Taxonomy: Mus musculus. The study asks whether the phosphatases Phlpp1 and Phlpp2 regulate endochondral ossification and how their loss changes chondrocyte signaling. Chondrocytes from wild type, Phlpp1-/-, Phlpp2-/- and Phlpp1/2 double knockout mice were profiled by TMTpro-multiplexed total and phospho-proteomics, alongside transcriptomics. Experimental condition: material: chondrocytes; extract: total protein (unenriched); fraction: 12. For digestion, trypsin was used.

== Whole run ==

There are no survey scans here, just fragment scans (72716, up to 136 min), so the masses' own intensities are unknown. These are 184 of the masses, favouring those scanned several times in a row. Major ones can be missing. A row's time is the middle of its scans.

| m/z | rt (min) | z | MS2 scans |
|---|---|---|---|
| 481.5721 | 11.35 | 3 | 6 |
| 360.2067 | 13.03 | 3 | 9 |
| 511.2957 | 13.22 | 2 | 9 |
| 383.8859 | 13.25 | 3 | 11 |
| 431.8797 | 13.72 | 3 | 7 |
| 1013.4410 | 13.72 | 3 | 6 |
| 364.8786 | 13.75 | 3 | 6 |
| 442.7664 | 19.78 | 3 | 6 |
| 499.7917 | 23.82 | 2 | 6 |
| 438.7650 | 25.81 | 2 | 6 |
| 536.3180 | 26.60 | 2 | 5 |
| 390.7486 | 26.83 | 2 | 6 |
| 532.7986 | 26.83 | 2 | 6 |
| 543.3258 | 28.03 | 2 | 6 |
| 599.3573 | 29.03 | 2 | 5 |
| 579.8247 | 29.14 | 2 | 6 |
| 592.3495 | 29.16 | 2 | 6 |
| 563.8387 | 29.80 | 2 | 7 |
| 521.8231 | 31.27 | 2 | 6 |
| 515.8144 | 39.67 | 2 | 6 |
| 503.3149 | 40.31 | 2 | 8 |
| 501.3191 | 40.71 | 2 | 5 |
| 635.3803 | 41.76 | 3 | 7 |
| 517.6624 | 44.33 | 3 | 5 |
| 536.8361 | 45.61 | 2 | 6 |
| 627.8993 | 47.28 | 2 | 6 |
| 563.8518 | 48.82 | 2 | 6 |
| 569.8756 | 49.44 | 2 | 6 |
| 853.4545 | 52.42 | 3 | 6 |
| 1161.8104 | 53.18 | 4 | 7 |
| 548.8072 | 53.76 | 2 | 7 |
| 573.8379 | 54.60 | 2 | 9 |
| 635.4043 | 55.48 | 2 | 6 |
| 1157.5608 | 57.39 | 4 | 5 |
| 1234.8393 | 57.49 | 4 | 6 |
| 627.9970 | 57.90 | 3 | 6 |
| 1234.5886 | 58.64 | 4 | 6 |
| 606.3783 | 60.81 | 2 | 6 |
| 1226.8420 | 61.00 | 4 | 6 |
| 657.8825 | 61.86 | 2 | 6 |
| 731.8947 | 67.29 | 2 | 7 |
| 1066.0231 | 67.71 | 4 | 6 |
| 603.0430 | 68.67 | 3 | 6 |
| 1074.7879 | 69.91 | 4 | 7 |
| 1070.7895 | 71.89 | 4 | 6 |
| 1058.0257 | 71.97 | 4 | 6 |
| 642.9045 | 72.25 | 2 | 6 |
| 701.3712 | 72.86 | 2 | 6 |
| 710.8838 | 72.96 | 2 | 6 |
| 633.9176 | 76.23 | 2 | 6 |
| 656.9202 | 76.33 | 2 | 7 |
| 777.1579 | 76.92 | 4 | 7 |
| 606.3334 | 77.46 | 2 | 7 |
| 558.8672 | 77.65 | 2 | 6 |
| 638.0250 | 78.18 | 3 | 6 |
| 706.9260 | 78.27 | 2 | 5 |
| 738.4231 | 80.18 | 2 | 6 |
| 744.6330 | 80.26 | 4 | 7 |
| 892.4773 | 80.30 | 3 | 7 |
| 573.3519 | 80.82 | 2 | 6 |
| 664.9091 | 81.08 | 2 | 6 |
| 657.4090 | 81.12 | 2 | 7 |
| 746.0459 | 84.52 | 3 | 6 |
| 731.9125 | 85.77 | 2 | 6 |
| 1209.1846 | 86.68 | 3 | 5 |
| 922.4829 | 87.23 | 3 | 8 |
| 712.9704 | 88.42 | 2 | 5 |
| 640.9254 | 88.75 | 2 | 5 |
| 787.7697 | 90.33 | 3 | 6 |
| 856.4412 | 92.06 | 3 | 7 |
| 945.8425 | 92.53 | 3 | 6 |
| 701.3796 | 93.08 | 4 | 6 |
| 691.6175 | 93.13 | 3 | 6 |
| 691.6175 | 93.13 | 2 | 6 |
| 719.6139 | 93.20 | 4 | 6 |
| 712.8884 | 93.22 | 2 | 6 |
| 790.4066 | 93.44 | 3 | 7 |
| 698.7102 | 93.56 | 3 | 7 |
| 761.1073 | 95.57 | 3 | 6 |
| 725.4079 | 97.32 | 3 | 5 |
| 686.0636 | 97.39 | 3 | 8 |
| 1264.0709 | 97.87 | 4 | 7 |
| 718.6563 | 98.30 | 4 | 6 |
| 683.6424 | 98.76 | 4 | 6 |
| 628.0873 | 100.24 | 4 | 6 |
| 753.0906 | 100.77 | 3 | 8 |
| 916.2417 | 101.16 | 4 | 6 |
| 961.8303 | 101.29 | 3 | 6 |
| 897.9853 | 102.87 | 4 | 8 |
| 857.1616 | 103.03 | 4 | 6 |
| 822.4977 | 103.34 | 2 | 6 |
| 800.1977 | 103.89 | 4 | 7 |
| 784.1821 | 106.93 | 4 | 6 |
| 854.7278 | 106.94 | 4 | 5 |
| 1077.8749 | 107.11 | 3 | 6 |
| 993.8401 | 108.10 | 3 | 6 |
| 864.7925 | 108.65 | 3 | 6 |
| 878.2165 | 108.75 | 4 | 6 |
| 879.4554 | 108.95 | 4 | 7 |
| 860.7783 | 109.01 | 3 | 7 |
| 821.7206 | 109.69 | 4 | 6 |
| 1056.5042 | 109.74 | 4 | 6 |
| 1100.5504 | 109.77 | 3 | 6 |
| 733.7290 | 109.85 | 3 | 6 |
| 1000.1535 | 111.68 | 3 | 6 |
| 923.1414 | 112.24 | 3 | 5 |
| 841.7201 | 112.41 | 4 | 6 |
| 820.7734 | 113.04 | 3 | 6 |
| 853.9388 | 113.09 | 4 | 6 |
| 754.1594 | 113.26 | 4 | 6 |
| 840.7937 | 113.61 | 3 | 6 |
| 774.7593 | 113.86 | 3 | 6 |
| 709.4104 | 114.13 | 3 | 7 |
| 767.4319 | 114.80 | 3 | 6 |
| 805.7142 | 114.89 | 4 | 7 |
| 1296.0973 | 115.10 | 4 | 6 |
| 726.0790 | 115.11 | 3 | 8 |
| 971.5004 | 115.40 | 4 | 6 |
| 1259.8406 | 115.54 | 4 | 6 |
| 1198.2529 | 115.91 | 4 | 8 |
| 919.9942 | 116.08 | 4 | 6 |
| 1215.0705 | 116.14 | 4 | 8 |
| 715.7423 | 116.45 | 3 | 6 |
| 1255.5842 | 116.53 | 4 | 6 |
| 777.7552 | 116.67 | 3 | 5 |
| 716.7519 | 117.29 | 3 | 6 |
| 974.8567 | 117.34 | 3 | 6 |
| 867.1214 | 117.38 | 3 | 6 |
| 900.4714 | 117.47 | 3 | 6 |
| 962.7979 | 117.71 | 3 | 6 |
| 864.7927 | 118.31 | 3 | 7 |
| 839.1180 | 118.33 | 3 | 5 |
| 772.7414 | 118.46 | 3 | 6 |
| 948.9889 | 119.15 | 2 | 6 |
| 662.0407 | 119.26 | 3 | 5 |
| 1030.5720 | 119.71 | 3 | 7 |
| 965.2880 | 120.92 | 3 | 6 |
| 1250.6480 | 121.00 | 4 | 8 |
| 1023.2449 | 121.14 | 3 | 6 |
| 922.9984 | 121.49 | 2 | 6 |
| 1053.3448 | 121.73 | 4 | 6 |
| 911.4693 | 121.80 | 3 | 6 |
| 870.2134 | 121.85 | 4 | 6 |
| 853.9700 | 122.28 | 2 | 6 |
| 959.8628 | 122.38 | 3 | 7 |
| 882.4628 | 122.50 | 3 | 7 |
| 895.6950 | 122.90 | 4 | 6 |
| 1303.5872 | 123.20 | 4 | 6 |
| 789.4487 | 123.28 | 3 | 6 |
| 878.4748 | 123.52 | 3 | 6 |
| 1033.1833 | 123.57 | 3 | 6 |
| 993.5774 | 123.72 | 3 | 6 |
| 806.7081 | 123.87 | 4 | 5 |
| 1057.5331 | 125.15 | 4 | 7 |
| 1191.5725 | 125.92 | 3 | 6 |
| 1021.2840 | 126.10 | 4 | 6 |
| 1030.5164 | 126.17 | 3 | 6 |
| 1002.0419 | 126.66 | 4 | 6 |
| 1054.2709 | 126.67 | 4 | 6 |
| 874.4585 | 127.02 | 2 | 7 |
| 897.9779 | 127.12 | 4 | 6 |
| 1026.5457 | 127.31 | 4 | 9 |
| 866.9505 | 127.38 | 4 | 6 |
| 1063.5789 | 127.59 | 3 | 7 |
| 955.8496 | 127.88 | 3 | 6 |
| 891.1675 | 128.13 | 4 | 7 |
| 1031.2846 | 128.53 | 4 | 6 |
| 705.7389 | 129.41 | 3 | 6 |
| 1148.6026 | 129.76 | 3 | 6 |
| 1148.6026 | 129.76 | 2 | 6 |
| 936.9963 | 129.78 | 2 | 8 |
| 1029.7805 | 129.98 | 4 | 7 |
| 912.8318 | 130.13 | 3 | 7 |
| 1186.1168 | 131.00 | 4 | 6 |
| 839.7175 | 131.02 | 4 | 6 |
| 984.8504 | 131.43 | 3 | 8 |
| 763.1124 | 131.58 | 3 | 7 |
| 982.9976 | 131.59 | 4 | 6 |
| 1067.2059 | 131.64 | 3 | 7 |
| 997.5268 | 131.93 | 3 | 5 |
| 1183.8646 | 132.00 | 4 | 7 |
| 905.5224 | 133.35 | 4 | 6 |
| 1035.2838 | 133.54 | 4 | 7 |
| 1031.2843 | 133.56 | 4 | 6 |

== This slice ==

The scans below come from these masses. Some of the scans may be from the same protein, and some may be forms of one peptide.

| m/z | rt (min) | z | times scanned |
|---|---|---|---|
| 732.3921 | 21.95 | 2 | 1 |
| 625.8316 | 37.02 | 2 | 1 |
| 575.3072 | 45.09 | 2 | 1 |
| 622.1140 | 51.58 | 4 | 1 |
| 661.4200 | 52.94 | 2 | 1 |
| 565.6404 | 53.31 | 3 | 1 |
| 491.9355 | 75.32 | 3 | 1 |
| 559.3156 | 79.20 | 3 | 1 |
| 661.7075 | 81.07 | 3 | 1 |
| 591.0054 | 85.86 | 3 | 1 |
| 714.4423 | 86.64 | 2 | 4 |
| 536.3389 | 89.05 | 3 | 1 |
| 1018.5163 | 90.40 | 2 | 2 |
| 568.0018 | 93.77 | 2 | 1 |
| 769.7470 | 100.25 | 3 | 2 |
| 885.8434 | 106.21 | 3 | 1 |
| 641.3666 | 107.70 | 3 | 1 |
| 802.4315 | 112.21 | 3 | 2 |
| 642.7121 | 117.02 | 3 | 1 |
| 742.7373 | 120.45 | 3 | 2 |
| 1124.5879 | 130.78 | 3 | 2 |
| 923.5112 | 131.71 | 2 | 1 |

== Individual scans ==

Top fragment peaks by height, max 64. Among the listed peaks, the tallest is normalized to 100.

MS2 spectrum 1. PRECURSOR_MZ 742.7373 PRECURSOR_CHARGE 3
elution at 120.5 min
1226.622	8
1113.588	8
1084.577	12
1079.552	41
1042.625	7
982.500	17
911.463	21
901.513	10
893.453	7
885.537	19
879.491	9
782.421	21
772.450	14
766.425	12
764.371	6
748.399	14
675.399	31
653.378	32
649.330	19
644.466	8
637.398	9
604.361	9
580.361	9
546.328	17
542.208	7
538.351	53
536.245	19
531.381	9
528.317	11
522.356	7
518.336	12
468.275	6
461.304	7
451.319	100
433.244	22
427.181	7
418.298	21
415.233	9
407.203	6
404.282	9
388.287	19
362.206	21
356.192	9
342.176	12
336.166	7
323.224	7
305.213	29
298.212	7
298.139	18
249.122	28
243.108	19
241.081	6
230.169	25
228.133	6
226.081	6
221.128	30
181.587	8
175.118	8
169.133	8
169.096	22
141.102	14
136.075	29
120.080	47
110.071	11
Ions assigned: 451.319 -> y1 +K(+304.21); 538.351 -> y2 +S; 653.378 -> y3 +D; 782.421 -> y4 +E; 911.463 -> y5 +E; 982.500 -> y6 +A; 1079.552 -> y7 +P; 1226.622 -> y8 +F; 249.122 -> b2 +TF; 362.206 -> b3 +L; 433.244 -> b4 +A; 546.328 -> b5 +L; 901.513 -> b8 +INQ; 893.453 -> y5-H2O; 415.233 -> b4-H2O; 528.317 -> b5-H2O; 221.128 -> a2; 518.336 -> a5; 141.102 -> internal-PA-CO; 169.096 -> internal-PA; 228.133 -> internal-IN; 243.108 -> internal-NQ; 298.139 -> internal-PAE; 298.212 -> internal-LAL; 342.176 -> internal-NQV; 356.192 -> internal-INQ; 427.181 -> internal-PAEE; 542.208 -> internal-PAEED; 120.080 -> imm F; 305.213 -> cleaved tag
Peptide candidates:
1. TFLALINQVFPAEEDSK(+304.21) [confident, 99%]
Protein: Unconventional myosin-VI (Myo6, Q64331)

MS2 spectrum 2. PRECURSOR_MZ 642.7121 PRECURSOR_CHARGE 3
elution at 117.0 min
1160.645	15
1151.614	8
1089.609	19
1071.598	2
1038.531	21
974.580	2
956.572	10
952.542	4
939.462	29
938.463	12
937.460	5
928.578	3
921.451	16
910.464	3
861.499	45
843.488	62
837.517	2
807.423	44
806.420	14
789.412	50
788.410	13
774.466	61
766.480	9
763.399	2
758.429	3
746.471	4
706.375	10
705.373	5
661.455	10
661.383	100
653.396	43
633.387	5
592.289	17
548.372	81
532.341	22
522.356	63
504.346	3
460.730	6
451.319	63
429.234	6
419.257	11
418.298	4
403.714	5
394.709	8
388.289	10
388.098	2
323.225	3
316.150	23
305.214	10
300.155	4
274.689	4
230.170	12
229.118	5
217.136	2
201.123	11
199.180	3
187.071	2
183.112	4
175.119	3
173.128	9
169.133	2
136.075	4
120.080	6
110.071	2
Ions assigned: 451.319 -> y1 +K(+304.21); 522.356 -> y2 +A; 653.396 -> y3 +M; 766.480 -> y4 +L; 837.517 -> y5 +A; 952.542 -> y6 +D; 419.257 -> b1 +(+304.21)-N; 532.341 -> b2 +L; 661.383 -> b3 +E; 774.466 -> b4 +I; 861.499 -> b5 +S; 974.580 -> b6 +I; 1089.609 -> b7 +D; 1160.645 -> b8 +A; 843.488 -> b5-H2O; 956.572 -> b6-H2O; 1071.598 -> b7-H2O; 504.346 -> a2; 746.471 -> a4; 173.128 -> internal-IS-CO; 183.112 -> internal-IS-H2O; 187.071 -> internal-DA; 201.123 -> internal-IS; 229.118 -> internal-ID; 300.155 -> internal-IDA; 316.150 -> internal-SID; 429.234 -> internal-ISID; 305.214 -> cleaved tag
Peptide candidates:
1. (+304.21)-NLEISIDALMAK(+304.21) [confident, 99%]
Protein: Unconventional myosin-VI (Myo6, Q64331)
Further peaks fit a co-eluting peptide: (+304.21)-GDDITMVLILPK(+304.21) [z=3] - 548.372 -> y2; 592.289 -> b3; 661.455 -> y3; 705.373 -> b4; 806.420 -> b5; 937.460 -> b6

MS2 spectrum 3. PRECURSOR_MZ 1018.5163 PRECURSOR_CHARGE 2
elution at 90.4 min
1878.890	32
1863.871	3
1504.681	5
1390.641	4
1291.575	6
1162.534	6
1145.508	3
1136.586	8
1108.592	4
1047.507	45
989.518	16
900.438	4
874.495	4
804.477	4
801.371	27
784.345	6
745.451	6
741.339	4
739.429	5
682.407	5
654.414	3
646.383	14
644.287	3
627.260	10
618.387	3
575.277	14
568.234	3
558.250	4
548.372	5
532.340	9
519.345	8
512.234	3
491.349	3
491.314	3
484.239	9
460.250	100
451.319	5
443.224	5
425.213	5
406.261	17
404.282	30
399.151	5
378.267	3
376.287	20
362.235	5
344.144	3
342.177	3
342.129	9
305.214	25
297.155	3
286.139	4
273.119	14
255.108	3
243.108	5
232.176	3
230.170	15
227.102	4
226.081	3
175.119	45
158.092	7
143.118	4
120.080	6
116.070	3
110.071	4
Ions assigned: 175.119 -> y1 +R; 460.250 -> y4 +GLD; 575.277 -> y5 +D; 801.371 -> y7 +PE; 900.438 -> y8 +V; 1047.507 -> y9 +F; 1162.534 -> y10 +D; 1291.575 -> y11 +E; 1390.641 -> y12 +V; 1504.681 -> y13 +N; 404.282 -> b1 +(+304.21)-V; 532.340 -> b2 +Q; 646.383 -> b3 +N; 745.451 -> b4 +V; 874.495 -> b5 +E; 989.518 -> b6 +D; 1136.586 -> b7 +F; 158.092 -> y1-NH3; 273.119 -> y2-NH3; 443.224 -> y4-NH3; 558.250 -> y5-NH3; 784.345 -> y7-NH3; 1145.508 -> y10-NH3; 376.287 -> a1; 618.387 -> a3; 1108.592 -> a7; 227.102 -> internal-PE; 243.108 -> internal-QN; 286.139 -> internal-DGL; 342.129 -> internal-PED; 342.177 -> internal-QNV; 344.144 -> internal-VED; 399.151 -> internal-PEDG; 512.234 -> internal-PEDGL; 627.260 -> internal-PEDGLD; 120.080 -> imm F; 305.214 -> cleaved tag
Peptide candidates:
1. (+304.21)-VQNVEDFVPEDGLDR [confident, 99%]
Protein: Rab-like protein 6 (Rabl6, Q5U3K5)

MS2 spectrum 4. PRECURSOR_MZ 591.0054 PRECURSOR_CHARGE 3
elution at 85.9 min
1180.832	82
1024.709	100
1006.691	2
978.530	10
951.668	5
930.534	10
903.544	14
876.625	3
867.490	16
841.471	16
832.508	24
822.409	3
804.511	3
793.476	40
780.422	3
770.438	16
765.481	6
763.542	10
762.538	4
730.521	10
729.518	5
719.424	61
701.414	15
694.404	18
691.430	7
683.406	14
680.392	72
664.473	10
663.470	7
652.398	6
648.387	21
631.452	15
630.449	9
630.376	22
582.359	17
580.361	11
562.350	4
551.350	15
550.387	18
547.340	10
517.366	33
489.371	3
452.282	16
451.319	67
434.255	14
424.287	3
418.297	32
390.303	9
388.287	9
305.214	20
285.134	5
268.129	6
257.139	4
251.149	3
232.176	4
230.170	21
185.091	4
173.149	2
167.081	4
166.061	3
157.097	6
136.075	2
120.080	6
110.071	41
Ions assigned: 451.319 -> y1 +K(+304.21); 580.361 -> y2 +E; 694.404 -> y3 +N; 841.471 -> y4 +F; 978.530 -> y5 +H; 452.282 -> b1 +(+304.21)-F; 551.350 -> b2 +V; 680.392 -> b3 +E; 793.476 -> b4 +I; 930.534 -> b5 +H; 562.350 -> y2-H2O; 424.287 -> a1; 652.398 -> a3; 765.481 -> a4; 110.071 -> imm H; 120.080 -> imm F; 305.214 -> cleaved tag
Peptide candidates:
1. (+304.21)-FVEIHFNEK(+304.21) [confident, 99%]
Protein: Unconventional myosin-VI (Myo6, Q64331)

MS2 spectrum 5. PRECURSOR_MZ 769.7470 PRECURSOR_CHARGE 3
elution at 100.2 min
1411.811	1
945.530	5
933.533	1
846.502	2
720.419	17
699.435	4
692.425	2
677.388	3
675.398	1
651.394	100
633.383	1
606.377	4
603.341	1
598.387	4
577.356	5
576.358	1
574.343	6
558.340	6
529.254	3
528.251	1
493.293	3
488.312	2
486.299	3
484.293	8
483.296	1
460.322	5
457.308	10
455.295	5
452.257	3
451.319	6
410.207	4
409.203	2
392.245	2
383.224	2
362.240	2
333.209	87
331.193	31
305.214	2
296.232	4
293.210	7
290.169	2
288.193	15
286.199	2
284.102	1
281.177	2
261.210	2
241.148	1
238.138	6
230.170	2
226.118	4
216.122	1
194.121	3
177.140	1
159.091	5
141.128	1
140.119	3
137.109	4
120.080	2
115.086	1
Ions assigned: 451.319 -> y1 +K(+304.21); 598.387 -> y2 +F; 699.435 -> y3 +T; 846.502 -> y4 +F; 933.533 -> y5 +S; 392.245 -> b1 +(+304.21)-S; 493.293 -> b2 +T; 606.377 -> b3 +L; 720.419 -> b4 +N; 945.530 -> b6 +PQ; 692.425 -> a4; 120.080 -> imm F; 159.091 -> imm W; 305.214 -> cleaved tag
Peptide candidates:
1. (+304.21)-STLNPQWNESFTFK(+304.21) [fairly confident, 90%]
Protein: Protein kinase C (Prkca, Q4VA93)

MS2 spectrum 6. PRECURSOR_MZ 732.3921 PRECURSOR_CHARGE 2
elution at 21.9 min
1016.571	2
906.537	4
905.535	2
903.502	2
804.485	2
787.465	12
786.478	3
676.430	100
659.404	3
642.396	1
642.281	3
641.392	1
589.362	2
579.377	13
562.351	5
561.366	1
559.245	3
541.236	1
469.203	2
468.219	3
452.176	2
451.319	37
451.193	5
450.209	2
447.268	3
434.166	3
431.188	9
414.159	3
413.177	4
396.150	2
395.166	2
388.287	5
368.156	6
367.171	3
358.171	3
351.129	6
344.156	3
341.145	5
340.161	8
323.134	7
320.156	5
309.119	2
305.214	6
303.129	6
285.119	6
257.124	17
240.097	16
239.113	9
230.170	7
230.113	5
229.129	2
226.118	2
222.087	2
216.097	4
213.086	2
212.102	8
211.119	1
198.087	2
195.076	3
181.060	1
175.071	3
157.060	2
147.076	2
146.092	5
Ions assigned: 451.319 -> y1 +K(+304.21); 579.377 -> y2 +Q; 676.430 -> y3 +P; 804.485 -> y4 +Q; 905.535 -> y5 +T; 175.071 -> b2 +SS; 303.129 -> b3 +Q; 431.188 -> b4 +Q; 559.245 -> b5 +Q; 561.366 -> y2-H2O; 562.351 -> y2-NH3; 659.404 -> y3-NH3; 786.478 -> y4-H2O; 787.465 -> y4-NH3; 1016.571 -> y6-NH3; 157.060 -> b2-H2O; 285.119 -> b3-H2O; 413.177 -> b4-H2O; 414.159 -> b4-NH3; 541.236 -> b5-H2O; 642.281 -> b6-H2O; 147.076 -> a2; 198.087 -> internal-SQ-H2O; 212.102 -> internal-QT-H2O; 216.097 -> internal-SQ; 226.118 -> internal-QP; 229.129 -> internal-QQ-CO; 230.113 -> internal-QT; 257.124 -> internal-QQ; 340.161 -> internal-QQT-H2O; 344.156 -> internal-SQQ; 358.171 -> internal-QQT; 305.214 -> cleaved tag
Peptide candidates:
1. SSQQQTQPQK(+304.21) [confident, 99%]
Protein: Cell division cycle and apoptosis regulator protein 1 (Ccar1, Q8CH18)

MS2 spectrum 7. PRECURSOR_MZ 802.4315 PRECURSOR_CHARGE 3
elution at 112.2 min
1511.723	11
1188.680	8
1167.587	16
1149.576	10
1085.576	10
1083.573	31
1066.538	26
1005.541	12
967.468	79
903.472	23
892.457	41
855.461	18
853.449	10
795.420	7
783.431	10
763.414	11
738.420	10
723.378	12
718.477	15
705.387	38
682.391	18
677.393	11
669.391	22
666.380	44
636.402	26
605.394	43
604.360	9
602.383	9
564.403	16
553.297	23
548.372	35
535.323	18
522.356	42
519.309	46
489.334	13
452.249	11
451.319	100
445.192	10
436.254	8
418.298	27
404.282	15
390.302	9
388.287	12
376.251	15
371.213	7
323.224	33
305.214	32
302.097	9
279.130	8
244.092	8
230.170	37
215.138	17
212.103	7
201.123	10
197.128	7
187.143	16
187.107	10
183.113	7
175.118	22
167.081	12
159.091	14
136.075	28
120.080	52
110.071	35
Ions assigned: 451.319 -> y1 +K(+304.21); 522.356 -> y2 +A; 669.391 -> y3 +M(+15.99); 452.249 -> b1 +(+304.21)-M(+15.99); 553.297 -> b2 +T; 666.380 -> b3 +L; 967.468 -> b6 +ADD; 1066.538 -> b7 +V; 1167.587 -> b8 +T; 605.394 -> y3-CH4SO; 718.477 -> y4-CH4SO; 602.383 -> b3-CH4SO; 903.472 -> b6-CH4SO; 1149.576 -> b8-H2O; 302.097 -> internal-ADD; 445.192 -> internal-TLDD; 305.214 -> cleaved tag
Peptide candidates:
1. (+304.21)-M(+15.99)TLADDVTLDDLIM(+15.99)AK(+304.21) [confident, 99%]
Protein: 26S proteasome regulatory subunit 4 (Psmc1, P62192)

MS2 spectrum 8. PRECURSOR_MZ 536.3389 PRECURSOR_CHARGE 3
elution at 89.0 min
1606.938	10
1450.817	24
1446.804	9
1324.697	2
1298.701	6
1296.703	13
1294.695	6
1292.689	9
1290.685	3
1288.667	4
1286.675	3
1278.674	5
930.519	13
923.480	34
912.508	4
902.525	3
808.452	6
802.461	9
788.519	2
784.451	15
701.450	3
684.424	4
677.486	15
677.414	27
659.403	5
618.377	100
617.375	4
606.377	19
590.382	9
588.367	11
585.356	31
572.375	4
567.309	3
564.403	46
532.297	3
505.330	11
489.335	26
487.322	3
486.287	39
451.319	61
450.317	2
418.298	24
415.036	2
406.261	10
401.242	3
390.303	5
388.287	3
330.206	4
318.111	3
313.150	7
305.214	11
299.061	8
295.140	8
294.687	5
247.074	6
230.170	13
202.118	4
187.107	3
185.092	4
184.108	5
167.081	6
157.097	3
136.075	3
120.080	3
Ions assigned: 451.319 -> y1 +K(+304.21); 564.403 -> y2 +L; 677.486 -> y3 +L; 418.298 -> b1 +(+304.21)-L; 489.335 -> b2 +A; 618.377 -> b3 +E; 802.461 -> b5 +PS; 930.519 -> b6 +Q; 788.519 -> y4-NH3; 784.451 -> b5-H2O; 912.508 -> b6-H2O; 390.303 -> a1; 590.382 -> a3; 902.525 -> a6; 157.097 -> internal-PS-CO; 167.081 -> internal-PS-H2O; 185.092 -> internal-PS; 295.140 -> internal-PSQ-H2O; 313.150 -> internal-PSQ; 305.214 -> cleaved tag
Peptide candidates:
1. (+304.21)-LAEPSQLLK(+304.21) [confident, 99%]
Protein: Junction plakoglobin (Jup, Q02257)

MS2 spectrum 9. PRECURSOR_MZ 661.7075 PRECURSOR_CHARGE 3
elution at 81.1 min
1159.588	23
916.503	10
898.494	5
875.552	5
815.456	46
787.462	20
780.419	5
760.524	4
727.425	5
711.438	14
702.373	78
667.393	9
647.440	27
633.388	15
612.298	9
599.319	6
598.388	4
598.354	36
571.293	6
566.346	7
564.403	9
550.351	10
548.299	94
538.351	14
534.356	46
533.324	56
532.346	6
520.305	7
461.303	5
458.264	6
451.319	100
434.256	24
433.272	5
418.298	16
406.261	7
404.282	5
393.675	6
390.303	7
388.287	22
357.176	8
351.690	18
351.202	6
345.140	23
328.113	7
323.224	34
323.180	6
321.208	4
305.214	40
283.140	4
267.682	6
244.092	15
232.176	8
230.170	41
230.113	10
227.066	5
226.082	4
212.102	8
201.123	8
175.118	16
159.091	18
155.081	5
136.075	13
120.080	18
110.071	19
Ions assigned: 451.319 -> y1 +K(+304.21); 598.354 -> y2 +M(+15.99); 711.438 -> y3 +I; 434.256 -> b1 +(+304.21)-E; 548.299 -> b2 +N; 702.373 -> b4 +PG; 815.456 -> b5 +L; 916.503 -> b6 +T; 1159.588 -> b8 +QD; 534.356 -> y2-CH4SO; 647.440 -> y3-CH4SO; 760.524 -> y4-CH4SO; 875.552 -> y5-CH4SO; 898.494 -> b6-H2O; 406.261 -> a1; 520.305 -> a2; 787.462 -> a5; 345.140 -> internal-TQD; 357.176 -> internal-QDI; 612.298 -> internal-PGLTQD; 305.214 -> cleaved tag
Peptide candidates:
1. (+304.21)-ENPGLTQDIIM(+15.99)K(+304.21) [confident, 99%]
Protein: Programmed cell death protein 10 (Pdcd10, Q8VE70)

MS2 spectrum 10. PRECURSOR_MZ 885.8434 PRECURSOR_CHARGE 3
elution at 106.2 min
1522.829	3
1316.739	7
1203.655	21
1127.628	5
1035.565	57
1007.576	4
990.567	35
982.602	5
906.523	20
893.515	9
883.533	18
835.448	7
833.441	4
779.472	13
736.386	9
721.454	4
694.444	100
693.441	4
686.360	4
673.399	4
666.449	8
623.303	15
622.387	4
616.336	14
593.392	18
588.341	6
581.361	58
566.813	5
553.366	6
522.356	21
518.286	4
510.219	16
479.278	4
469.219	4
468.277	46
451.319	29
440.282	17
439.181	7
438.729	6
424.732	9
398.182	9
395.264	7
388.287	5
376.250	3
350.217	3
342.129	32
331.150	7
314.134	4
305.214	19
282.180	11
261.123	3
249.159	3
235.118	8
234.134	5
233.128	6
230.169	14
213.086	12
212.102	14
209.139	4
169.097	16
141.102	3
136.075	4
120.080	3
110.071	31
Ions assigned: 451.319 -> y1 +K(+304.21); 522.356 -> y2 +A; 593.392 -> y3 +A; 779.472 -> y4 +W; 893.515 -> y5 +N; 990.567 -> y6 +P; 1127.628 -> y7 +H; 468.277 -> b1 +(+304.21)-Y; 581.361 -> b2 +I; 694.444 -> b3 +L; 906.523 -> b5 +PD; 1035.565 -> b6 +E; 1203.655 -> b8 +PA; 1316.739 -> b9 +I; 440.282 -> a1; 553.366 -> a2; 666.449 -> a3; 1007.576 -> a6; 141.102 -> internal-PA-CO; 169.097 -> internal-PA; 212.102 -> internal-PN; 213.086 -> internal-PD; 235.118 -> internal-HP; 282.180 -> internal-PAI; 342.129 -> internal-PDE; 350.217 -> internal-IVH; 395.264 -> internal-PAII; 398.182 -> internal-PNW; 439.181 -> internal-PDEP; 469.219 -> internal-PNWA; 510.219 -> internal-PDEPA; 623.303 -> internal-PDEPAI; 110.071 -> imm H; 136.075 -> imm Y; 305.214 -> cleaved tag
Peptide candidates:
1. (+304.21)-YILPDEPAIIVHPNWAAK(+304.21) [confident, 99%]
Protein: Cell division cycle and apoptosis regulator protein 1 (Ccar1, Q8CH18)

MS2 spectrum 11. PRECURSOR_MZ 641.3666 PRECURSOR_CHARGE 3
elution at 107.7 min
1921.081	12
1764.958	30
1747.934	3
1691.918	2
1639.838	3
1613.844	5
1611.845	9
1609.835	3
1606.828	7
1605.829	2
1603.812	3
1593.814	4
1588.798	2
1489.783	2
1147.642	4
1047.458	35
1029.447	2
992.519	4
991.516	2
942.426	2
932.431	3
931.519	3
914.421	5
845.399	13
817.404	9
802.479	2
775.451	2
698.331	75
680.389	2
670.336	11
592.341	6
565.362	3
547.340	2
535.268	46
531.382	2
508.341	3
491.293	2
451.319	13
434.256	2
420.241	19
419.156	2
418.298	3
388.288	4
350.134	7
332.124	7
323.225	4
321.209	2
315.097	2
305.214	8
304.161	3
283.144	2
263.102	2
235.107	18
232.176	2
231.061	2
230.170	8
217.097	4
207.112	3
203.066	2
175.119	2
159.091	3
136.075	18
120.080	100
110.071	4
Ions assigned: no assignments
Peptide candidates: none found

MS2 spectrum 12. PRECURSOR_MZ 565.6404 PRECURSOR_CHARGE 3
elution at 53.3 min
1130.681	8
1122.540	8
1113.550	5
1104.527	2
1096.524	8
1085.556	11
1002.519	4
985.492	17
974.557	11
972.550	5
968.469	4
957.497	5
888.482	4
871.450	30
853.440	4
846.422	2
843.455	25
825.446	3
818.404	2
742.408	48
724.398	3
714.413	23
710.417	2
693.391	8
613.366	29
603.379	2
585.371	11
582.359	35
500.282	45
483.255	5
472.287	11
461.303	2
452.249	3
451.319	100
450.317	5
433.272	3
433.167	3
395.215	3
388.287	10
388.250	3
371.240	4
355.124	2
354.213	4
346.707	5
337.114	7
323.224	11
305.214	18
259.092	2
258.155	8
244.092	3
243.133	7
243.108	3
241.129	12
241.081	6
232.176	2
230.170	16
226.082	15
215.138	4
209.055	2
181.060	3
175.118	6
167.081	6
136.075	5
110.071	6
Ions assigned: 451.319 -> y1 +K(+304.21); 582.359 -> y2 +M; 710.417 -> y3 +Q; 258.155 -> b2 +TR; 371.240 -> b3 +L; 500.282 -> b4 +E; 613.366 -> b5 +L; 742.408 -> b6 +E; 871.450 -> b7 +E; 985.492 -> b8 +N; 1113.550 -> b9 +Q; 693.391 -> y3-NH3; 241.129 -> b2-NH3; 354.213 -> b3-NH3; 483.255 -> b4-NH3; 724.398 -> b6-H2O; 853.440 -> b7-H2O; 968.469 -> b8-NH3; 1096.524 -> b9-NH3; 472.287 -> a4; 585.371 -> a5; 714.413 -> a6; 843.455 -> a7; 957.497 -> a8; 1085.556 -> a9; 215.138 -> internal-LE-CO; 226.082 -> internal-EN-H2O; 241.081 -> internal-EE-H2O; 243.108 -> internal-NQ; 243.133 -> internal-LE; 244.092 -> internal-EN; 259.092 -> internal-EE; 305.214 -> cleaved tag
Peptide candidates:
1. TRLELEENQMK(+304.21) [confident, 99%]
Protein: ATP-binding cassette sub-family F member 2 (Abcf2, Q99LE6)

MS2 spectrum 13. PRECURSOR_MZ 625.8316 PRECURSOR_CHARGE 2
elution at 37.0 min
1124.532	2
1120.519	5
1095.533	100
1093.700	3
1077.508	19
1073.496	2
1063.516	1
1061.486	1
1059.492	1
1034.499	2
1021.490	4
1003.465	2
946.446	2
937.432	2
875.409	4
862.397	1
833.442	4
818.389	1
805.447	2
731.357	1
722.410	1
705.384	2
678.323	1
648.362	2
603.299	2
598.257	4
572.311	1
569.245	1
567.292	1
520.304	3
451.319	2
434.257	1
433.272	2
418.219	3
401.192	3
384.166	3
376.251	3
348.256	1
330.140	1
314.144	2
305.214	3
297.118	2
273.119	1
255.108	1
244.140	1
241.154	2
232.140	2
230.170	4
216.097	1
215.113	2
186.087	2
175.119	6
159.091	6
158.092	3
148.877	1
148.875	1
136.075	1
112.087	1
Ions assigned: 175.119 -> y1 +R; 232.140 -> y2 +G; 418.219 -> y3 +W; 603.299 -> y5 +GQ; 731.357 -> y6 +Q; 818.389 -> y7 +S; 875.409 -> y8 +G; 376.251 -> b1 +(+304.21)-A; 433.272 -> b2 +G; 520.304 -> b3 +S; 648.362 -> b4 +Q; 705.384 -> b5 +G; 833.442 -> b6 +Q; 158.092 -> y1-NH3; 215.113 -> y2-NH3; 401.192 -> y3-NH3; 348.256 -> a1; 805.447 -> a6; 255.108 -> internal-GSQ-H2O; 273.119 -> internal-GSQ; 314.144 -> internal-QGQ; 330.140 -> internal-GSQG; 112.087 -> imm R-NH3; 159.091 -> imm W; 305.214 -> cleaved tag
Peptide candidates:
1. (+304.21)-AGSQGQWGR [confident, 99%]
Protein: 7-dehydrocholesterol reductase (Dhcr7, O88455)

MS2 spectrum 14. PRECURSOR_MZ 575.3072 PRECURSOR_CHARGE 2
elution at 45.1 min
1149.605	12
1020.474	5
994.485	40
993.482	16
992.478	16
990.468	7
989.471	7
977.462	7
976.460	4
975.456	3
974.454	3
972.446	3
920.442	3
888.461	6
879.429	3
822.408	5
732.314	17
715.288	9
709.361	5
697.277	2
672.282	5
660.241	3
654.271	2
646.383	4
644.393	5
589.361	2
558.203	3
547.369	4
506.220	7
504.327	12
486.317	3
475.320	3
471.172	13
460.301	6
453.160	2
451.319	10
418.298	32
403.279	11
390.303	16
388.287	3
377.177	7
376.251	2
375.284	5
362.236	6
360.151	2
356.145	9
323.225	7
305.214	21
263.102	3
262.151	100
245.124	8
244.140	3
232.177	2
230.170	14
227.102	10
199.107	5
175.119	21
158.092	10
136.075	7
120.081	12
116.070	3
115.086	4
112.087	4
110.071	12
Ions assigned: 175.119 -> y1 +R; 262.151 -> y2 +S; 377.177 -> y3 +D; 506.220 -> y4 +E; 732.314 -> y6 +PE; 418.298 -> b1 +(+304.21)-L; 644.393 -> b3 +PE; 888.461 -> b5 +ED; 158.092 -> y1-NH3; 244.140 -> y2-H2O; 245.124 -> y2-NH3; 360.151 -> y3-NH3; 715.288 -> y6-NH3; 390.303 -> a1; 1149.605 -> parent; 199.107 -> internal-PE-CO; 227.102 -> internal-PE; 356.145 -> internal-PEE; 471.172 -> internal-PEED; 558.203 -> internal-PEEDS; 112.087 -> imm R-NH3; 305.214 -> cleaved tag
Peptide candidates:
1. (+304.21)-LPEEDSR [confident, 99%]
Protein: DNA helicase B (Helb, Q6NVF4) (or a close relative)

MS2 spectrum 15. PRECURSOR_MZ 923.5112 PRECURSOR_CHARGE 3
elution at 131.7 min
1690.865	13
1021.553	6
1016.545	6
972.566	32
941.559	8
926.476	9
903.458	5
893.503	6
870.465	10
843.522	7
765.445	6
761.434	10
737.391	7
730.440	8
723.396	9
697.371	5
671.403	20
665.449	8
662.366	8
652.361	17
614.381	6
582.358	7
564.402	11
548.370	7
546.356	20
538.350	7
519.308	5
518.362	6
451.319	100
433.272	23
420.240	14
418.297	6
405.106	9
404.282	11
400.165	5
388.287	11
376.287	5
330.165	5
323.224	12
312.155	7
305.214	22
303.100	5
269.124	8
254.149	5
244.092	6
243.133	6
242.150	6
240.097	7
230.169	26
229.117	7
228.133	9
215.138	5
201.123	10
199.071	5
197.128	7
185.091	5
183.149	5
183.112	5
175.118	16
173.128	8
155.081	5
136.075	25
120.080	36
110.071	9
Ions assigned: 451.319 -> y1 +K(+304.21); 564.402 -> y2 +L; 665.449 -> y3 +T; 941.559 -> y5 +FE; 433.272 -> b1 +(+304.21)-Q; 546.356 -> b2 +L; 730.440 -> b4 +PS; 843.522 -> b5 +I; 972.566 -> b6 +E; 518.362 -> a2; 269.124 -> internal-PGN; 312.155 -> internal-SIE-H2O; 330.165 -> internal-SIE; 400.165 -> internal-PGNM; 120.080 -> imm F; 305.214 -> cleaved tag
Peptide candidates:
1. (+304.21)-QLPSIEPGNMLQDVFETLK(+304.21) at M+1 [confident, 98%]
Protein: DNA helicase B (Helb, Q6NVF4)

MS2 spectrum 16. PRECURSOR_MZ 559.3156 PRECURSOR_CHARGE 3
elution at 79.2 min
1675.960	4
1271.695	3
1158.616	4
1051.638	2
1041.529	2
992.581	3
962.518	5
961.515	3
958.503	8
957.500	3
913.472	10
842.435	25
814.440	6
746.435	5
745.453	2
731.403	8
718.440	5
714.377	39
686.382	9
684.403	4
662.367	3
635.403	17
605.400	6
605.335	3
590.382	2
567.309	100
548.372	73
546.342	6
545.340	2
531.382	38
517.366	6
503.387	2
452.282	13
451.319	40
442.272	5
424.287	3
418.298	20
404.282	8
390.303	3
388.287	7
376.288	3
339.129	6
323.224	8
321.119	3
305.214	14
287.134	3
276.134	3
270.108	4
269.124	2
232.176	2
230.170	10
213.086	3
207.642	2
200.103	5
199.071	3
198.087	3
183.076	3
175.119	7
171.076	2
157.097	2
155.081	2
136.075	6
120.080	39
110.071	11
Ions assigned: 451.319 -> y1 +K(+304.21); 548.372 -> y2 +P; 635.403 -> y3 +S; 452.282 -> b1 +(+304.21)-F; 567.309 -> b2 +D; 714.377 -> b3 +F; 842.435 -> b4 +Q; 913.472 -> b5 +A; 1041.529 -> b6 +Q; 745.453 -> y4-H2O; 746.435 -> y4-NH3; 424.287 -> a1; 686.382 -> a3; 814.440 -> a4; 200.103 -> internal-QA; 269.124 -> internal-AQS-H2O; 276.134 -> internal-FQ; 287.134 -> internal-AQS; 120.080 -> imm F; 305.214 -> cleaved tag
Peptide candidates:
1. (+304.21)-FDFQAQSPK(+304.21) [confident, 99%]
Protein: Vinexin (Sorbs3, Q9R1Z8)

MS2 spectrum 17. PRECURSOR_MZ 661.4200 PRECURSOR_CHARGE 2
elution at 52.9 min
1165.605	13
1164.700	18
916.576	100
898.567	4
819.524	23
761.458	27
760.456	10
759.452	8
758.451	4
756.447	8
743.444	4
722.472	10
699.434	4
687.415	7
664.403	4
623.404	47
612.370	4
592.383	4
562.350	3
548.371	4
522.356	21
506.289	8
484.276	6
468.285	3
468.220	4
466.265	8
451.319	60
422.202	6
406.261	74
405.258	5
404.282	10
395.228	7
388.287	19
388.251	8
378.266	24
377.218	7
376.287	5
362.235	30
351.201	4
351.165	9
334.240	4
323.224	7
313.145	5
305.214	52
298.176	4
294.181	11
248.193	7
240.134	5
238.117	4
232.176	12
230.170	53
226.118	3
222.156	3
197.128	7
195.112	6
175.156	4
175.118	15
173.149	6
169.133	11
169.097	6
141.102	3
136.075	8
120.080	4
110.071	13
Ions assigned: 451.319 -> y1 +K(+304.21); 522.356 -> y2 +A; 623.404 -> y3 +T; 722.472 -> y4 +V; 819.524 -> y5 +P; 916.576 -> y6 +P; 406.261 -> b1 +(+304.21)-T; 699.434 -> b4 +PPV; 898.567 -> y6-H2O; 378.266 -> a1; 169.133 -> internal-PV-CO; 195.112 -> internal-PP; 197.128 -> internal-PV; 294.181 -> internal-PPV; 298.176 -> internal-PVT; 395.228 -> internal-PPVT; 466.265 -> internal-PPVTA; 305.214 -> cleaved tag
Peptide candidates:
1. (+304.21)-TPPVTAK(+304.21) [confident, 99%]
Protein: 7-dehydrocholesterol reductase (Dhcr7, O88455)

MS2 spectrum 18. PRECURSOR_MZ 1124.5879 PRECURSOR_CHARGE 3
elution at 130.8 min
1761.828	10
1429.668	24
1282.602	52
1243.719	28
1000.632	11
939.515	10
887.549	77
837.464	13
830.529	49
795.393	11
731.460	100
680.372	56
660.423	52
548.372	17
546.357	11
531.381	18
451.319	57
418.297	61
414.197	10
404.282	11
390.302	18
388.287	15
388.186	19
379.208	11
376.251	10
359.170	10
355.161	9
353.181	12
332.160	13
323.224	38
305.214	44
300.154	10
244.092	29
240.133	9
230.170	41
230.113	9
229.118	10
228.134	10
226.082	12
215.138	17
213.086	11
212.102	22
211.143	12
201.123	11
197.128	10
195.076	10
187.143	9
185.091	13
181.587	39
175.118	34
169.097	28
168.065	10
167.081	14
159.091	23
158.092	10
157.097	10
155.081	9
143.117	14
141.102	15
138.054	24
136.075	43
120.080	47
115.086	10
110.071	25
Ions assigned: 175.118 -> y1 +R; 379.208 -> y3 +FG; 680.372 -> y6 +STL; 795.393 -> y7 +D; 1282.602 -> y11; 1429.668 -> y12 +F; 418.297 -> b1 +(+304.21)-I; 531.381 -> b2 +L; 660.423 -> b3 +E; 731.460 -> b4 +A; 830.529 -> b5 +V; 887.549 -> b6 +G; 1000.632 -> b7 +L; 1243.719 -> b9 +QD; 158.092 -> y1-NH3; 390.302 -> a1; 141.102 -> internal-AP-CO; 157.097 -> internal-VG; 167.081 -> internal-PS-H2O; 169.097 -> internal-AP; 185.091 -> internal-PS; 187.143 -> internal-TL-CO; 197.128 -> internal-TL-H2O; 201.123 -> internal-DI-CO; 212.102 -> internal-PN; 215.138 -> internal-TL; 228.134 -> internal-AVG; 229.118 -> internal-DI; 244.092 -> internal-QD; 300.154 -> internal-EAV; 332.160 -> internal-PAY; 353.181 -> internal-APSP; 359.170 -> internal-FPN; 414.197 -> internal-GLQD; 120.080 -> imm F; 136.075 -> imm Y; 305.214 -> cleaved tag
Peptide candidates:
1. (+304.21)-ILEAVGLQDIAPSPAYFPNFEDSTLFGR [confident, 99%]
Protein: SURP and G-patch domain-containing protein 2 (Sugp2, Q8CH09)

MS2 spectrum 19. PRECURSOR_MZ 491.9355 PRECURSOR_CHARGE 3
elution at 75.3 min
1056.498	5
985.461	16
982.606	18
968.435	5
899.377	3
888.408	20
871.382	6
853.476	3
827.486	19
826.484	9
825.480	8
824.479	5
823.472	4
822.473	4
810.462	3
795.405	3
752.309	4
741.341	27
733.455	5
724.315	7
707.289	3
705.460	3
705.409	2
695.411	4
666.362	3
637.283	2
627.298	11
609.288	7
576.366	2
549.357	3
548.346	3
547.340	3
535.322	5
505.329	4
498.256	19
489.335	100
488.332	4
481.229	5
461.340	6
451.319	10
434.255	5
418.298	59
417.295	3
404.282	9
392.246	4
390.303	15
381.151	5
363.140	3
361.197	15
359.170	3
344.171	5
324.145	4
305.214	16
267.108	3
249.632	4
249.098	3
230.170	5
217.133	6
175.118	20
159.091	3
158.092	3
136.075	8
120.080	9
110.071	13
Ions assigned: 175.118 -> y1 +R; 361.197 -> y2 +W; 498.256 -> y3 +H; 249.632 -> y3^2; 627.298 -> y4 +E; 741.341 -> y5 +N; 888.408 -> y6 +F; 985.461 -> y7 +P; 1056.498 -> y8 +A; 418.298 -> b1 +(+304.21)-L; 489.335 -> b2 +A; 733.455 -> b4 +PF; 158.092 -> y1-NH3; 344.171 -> y2-NH3; 481.229 -> y3-NH3; 609.288 -> y4-H2O; 724.315 -> y5-NH3; 871.382 -> y6-NH3; 968.435 -> y7-NH3; 390.303 -> a1; 461.340 -> a2; 705.460 -> a4; 249.098 -> internal-EH-H2O; 267.108 -> internal-EH; 324.145 -> internal-HW; 359.170 -> internal-PFN; 363.140 -> internal-NEH-H2O; 381.151 -> internal-NEH; 110.071 -> imm H; 120.080 -> imm F; 159.091 -> imm W; 305.214 -> cleaved tag
Peptide candidates:
1. (+304.21)-LAPFNEHWR [confident, 99%]
Protein: Carbohydrate sulfotransferase 12 (Chst12, Q99LL3)

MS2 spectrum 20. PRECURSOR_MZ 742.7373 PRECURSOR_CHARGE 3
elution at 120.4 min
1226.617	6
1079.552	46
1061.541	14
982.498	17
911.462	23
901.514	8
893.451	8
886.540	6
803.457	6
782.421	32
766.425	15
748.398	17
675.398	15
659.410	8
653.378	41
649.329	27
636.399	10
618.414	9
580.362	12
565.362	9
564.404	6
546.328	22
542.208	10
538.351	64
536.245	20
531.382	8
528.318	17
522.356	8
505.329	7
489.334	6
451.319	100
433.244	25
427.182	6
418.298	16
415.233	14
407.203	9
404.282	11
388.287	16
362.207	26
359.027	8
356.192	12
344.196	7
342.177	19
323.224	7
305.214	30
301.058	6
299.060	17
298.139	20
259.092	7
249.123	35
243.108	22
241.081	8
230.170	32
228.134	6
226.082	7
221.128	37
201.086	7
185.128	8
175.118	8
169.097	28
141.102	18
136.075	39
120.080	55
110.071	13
Same precursor as scan 1 and at about the same time. Shared peaks include that scan's y1, y2, y3, y4, y5, y6, y7 and y8.
Ions assigned: 451.319 -> y1 +K(+304.21); 538.351 -> y2 +S; 653.378 -> y3 +D; 782.421 -> y4 +E; 911.462 -> y5 +E; 982.498 -> y6 +A; 1079.552 -> y7 +P; 1226.617 -> y8 +F; 249.123 -> b2 +TF; 362.207 -> b3 +L; 433.244 -> b4 +A; 546.328 -> b5 +L; 659.410 -> b6 +I; 901.514 -> b8 +NQ; 893.451 -> y5-H2O; 1061.541 -> y7-H2O; 344.196 -> b3-H2O; 415.233 -> b4-H2O; 528.318 -> b5-H2O; 221.128 -> a2; 141.102 -> internal-PA-CO; 169.097 -> internal-PA; 185.128 -> internal-LA; 201.086 -> internal-AE; 228.134 -> internal-IN; 241.081 -> internal-EE-H2O; 243.108 -> internal-NQ; 259.092 -> internal-EE; 298.139 -> internal-PAE; 342.177 -> internal-NQV; 356.192 -> internal-INQ; 427.182 -> internal-PAEE; 542.208 -> internal-PAEED; 120.080 -> imm F; 305.214 -> cleaved tag
Peptide candidates:
1. TFLALINQVFPAEEDSK(+304.21) [confident, 99%]
Protein: Unconventional myosin-VI (Myo6, Q64331)

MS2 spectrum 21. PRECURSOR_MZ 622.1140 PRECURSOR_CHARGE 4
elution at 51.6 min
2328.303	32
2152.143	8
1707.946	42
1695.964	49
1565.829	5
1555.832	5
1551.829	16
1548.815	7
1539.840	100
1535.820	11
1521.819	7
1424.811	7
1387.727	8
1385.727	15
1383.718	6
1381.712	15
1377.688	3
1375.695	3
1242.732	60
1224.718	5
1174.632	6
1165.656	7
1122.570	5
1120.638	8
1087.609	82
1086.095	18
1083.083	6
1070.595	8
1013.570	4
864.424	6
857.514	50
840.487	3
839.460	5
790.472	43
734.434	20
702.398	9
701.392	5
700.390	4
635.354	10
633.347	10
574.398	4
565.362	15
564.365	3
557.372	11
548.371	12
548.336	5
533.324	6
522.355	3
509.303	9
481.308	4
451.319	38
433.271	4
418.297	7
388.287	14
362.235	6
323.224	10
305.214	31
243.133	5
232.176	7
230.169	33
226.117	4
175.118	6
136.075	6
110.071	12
Ions assigned: 451.319 -> y1 +K(+304.21); 565.362 -> y2 +N; 790.472 -> y4 +PQ; 418.297 -> b1 +(+304.21)-I; 574.398 -> b2 +R; 857.514 -> b5 +PAD; 1695.964 -> b9; 548.336 -> y2-NH3; 557.372 -> b2-NH3; 840.487 -> b5-NH3; 839.460 -> internal-DQYK(+304.21); 136.075 -> imm Y; 305.214 -> cleaved tag
Peptide candidates:
1. (+304.21)-IRPADQYK(+304.21)DPQNK(+304.21) [confident, 99%]
Protein: Unconventional myosin-VI (Myo6, Q64331)

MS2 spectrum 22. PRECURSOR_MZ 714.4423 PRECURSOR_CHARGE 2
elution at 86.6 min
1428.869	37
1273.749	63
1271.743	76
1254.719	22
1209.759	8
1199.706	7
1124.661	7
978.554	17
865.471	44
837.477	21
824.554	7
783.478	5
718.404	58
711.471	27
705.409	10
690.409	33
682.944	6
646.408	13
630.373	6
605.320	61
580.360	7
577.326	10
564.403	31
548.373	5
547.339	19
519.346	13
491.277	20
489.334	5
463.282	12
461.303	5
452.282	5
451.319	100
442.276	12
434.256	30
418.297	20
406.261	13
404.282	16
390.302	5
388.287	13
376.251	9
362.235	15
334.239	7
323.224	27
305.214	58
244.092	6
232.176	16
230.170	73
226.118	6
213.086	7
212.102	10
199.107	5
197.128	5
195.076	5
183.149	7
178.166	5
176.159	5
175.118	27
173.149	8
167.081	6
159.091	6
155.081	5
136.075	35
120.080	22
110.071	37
Ions assigned: 451.319 -> y1 +K(+304.21); 564.403 -> y2 +L; 434.256 -> b1 +(+304.21)-E; 547.339 -> b2 +I; 406.261 -> a1; 519.346 -> a2; 305.214 -> cleaved tag
Peptide candidates:
1. (+304.21)-EIM(+15.99)LGLK(+304.21) [tentative, 40%]
2. anything else [tentative, 60%]
Protein: Glutamine--fructose-6-phosphate aminotransferase [isomerizing] 1 (Gfpt1, P47856), if the peptide is right

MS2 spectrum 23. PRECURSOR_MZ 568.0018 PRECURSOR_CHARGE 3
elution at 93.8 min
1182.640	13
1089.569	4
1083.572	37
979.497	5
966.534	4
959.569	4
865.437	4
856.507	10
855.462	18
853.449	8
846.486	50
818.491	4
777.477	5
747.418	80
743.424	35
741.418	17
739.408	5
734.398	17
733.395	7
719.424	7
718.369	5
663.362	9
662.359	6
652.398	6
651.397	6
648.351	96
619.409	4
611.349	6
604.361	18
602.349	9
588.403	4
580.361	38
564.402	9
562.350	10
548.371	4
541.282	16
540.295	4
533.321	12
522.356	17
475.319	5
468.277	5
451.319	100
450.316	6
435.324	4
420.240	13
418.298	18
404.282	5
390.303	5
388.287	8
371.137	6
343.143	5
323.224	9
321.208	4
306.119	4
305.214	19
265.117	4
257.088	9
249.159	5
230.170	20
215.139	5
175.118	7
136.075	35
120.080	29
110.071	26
Ions assigned: 451.319 -> y1 +K(+304.21); 580.361 -> y2 +E; 743.424 -> y3 +Y; 856.507 -> y4 +I; 420.240 -> b1 +(+304.21)-D; 533.321 -> b2 +I; 648.351 -> b3 +D; 747.418 -> b4 +V; 846.486 -> b5 +V; 959.569 -> b6 +I; 562.350 -> y2-H2O; 719.424 -> a4; 818.491 -> a5; 136.075 -> imm Y; 305.214 -> cleaved tag
Peptide candidates:
1. (+304.21)-DIDVVIYEK(+304.21) [confident, 99%]
Protein: DNA helicase B (Helb, Q6NVF4)

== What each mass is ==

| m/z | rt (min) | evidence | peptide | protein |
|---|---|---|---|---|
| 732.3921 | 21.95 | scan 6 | SSQQQTQPQK(+304.21) | Ccar1 |
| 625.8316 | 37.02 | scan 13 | (+304.21)-AGSQGQWGR | Dhcr7 |
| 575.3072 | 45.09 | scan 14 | (+304.21)-LPEEDSR | Helb (or a close relative) |
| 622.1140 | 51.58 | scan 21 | (+304.21)-IRPADQYK(+304.21)DPQNK(+304.21) | Myo6 |
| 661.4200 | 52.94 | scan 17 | (+304.21)-TPPVTAK(+304.21) | Dhcr7 |
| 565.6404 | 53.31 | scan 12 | TRLELEENQMK(+304.21) | Abcf2 |
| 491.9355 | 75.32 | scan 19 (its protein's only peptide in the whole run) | (+304.21)-LAPFNEHWR | Chst12 (rests on one peptide) |
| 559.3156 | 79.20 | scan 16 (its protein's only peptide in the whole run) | (+304.21)-FDFQAQSPK(+304.21) | Sorbs3 (rests on one peptide) |
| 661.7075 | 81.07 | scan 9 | (+304.21)-ENPGLTQDIIM(+15.99)K(+304.21) | Pdcd10 |
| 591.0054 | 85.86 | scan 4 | (+304.21)-FVEIHFNEK(+304.21) | Myo6 |
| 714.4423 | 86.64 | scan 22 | (+304.21)-EIM(+15.99)LGLK(+304.21) (only a guess) | Gfpt1, if the peptide is right |
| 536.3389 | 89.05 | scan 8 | (+304.21)-LAEPSQLLK(+304.21) | Jup |
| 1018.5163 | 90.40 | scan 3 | (+304.21)-VQNVEDFVPEDGLDR | Rabl6 |
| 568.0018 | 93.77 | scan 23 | (+304.21)-DIDVVIYEK(+304.21) | Helb |
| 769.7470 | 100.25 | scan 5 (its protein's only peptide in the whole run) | (+304.21)-STLNPQWNESFTFK(+304.21) | Prkca (rests on one peptide) |
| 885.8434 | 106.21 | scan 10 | (+304.21)-YILPDEPAIIVHPNWAAK(+304.21) | Ccar1 |
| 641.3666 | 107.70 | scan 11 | unknown | - |
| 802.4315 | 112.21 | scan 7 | (+304.21)-M(+15.99)TLADDVTLDDLIM(+15.99)AK(+304.21) | Psmc1 |
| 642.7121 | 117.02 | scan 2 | (+304.21)-NLEISIDALMAK(+304.21) | Myo6 |
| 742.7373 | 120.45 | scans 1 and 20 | TFLALINQVFPAEEDSK(+304.21) | Myo6 |
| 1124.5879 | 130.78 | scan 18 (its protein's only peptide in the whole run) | (+304.21)-ILEAVGLQDIAPSPAYFPNFEDSTLFGR | Sugp2 (rests on one peptide) |
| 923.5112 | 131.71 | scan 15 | (+304.21)-QLPSIEPGNMLQDVFETLK(+304.21) at M+1 | Helb |

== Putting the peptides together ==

- Scans 1, 2, 4, 20 and 21: 4 peptides of Unconventional myosin-VI (Myo6, Q64331). These scans cover residues 40-56, 209-217, 873-884 and 1153-1165 of its 1262 residues.
- Scans 6 and 10: 2 peptides of Cell division cycle and apoptosis regulator protein 1 (Ccar1, Q8CH18). These scans cover residues 134-143 and 718-735 of its 1146 residues.
- Scans 13 and 17: 2 peptides of 7-dehydrocholesterol reductase (Dhcr7, O88455). These scans cover residues 19-27 and 85-91 of its 471 residues.
- Scans 14, 15 and 23: 3 peptides of DNA helicase B (Helb, Q6NVF4). These scans cover residues 329-337, 604-622 and 682-688 of its 1074 residues. 1 of the peptides could also come from a close relative.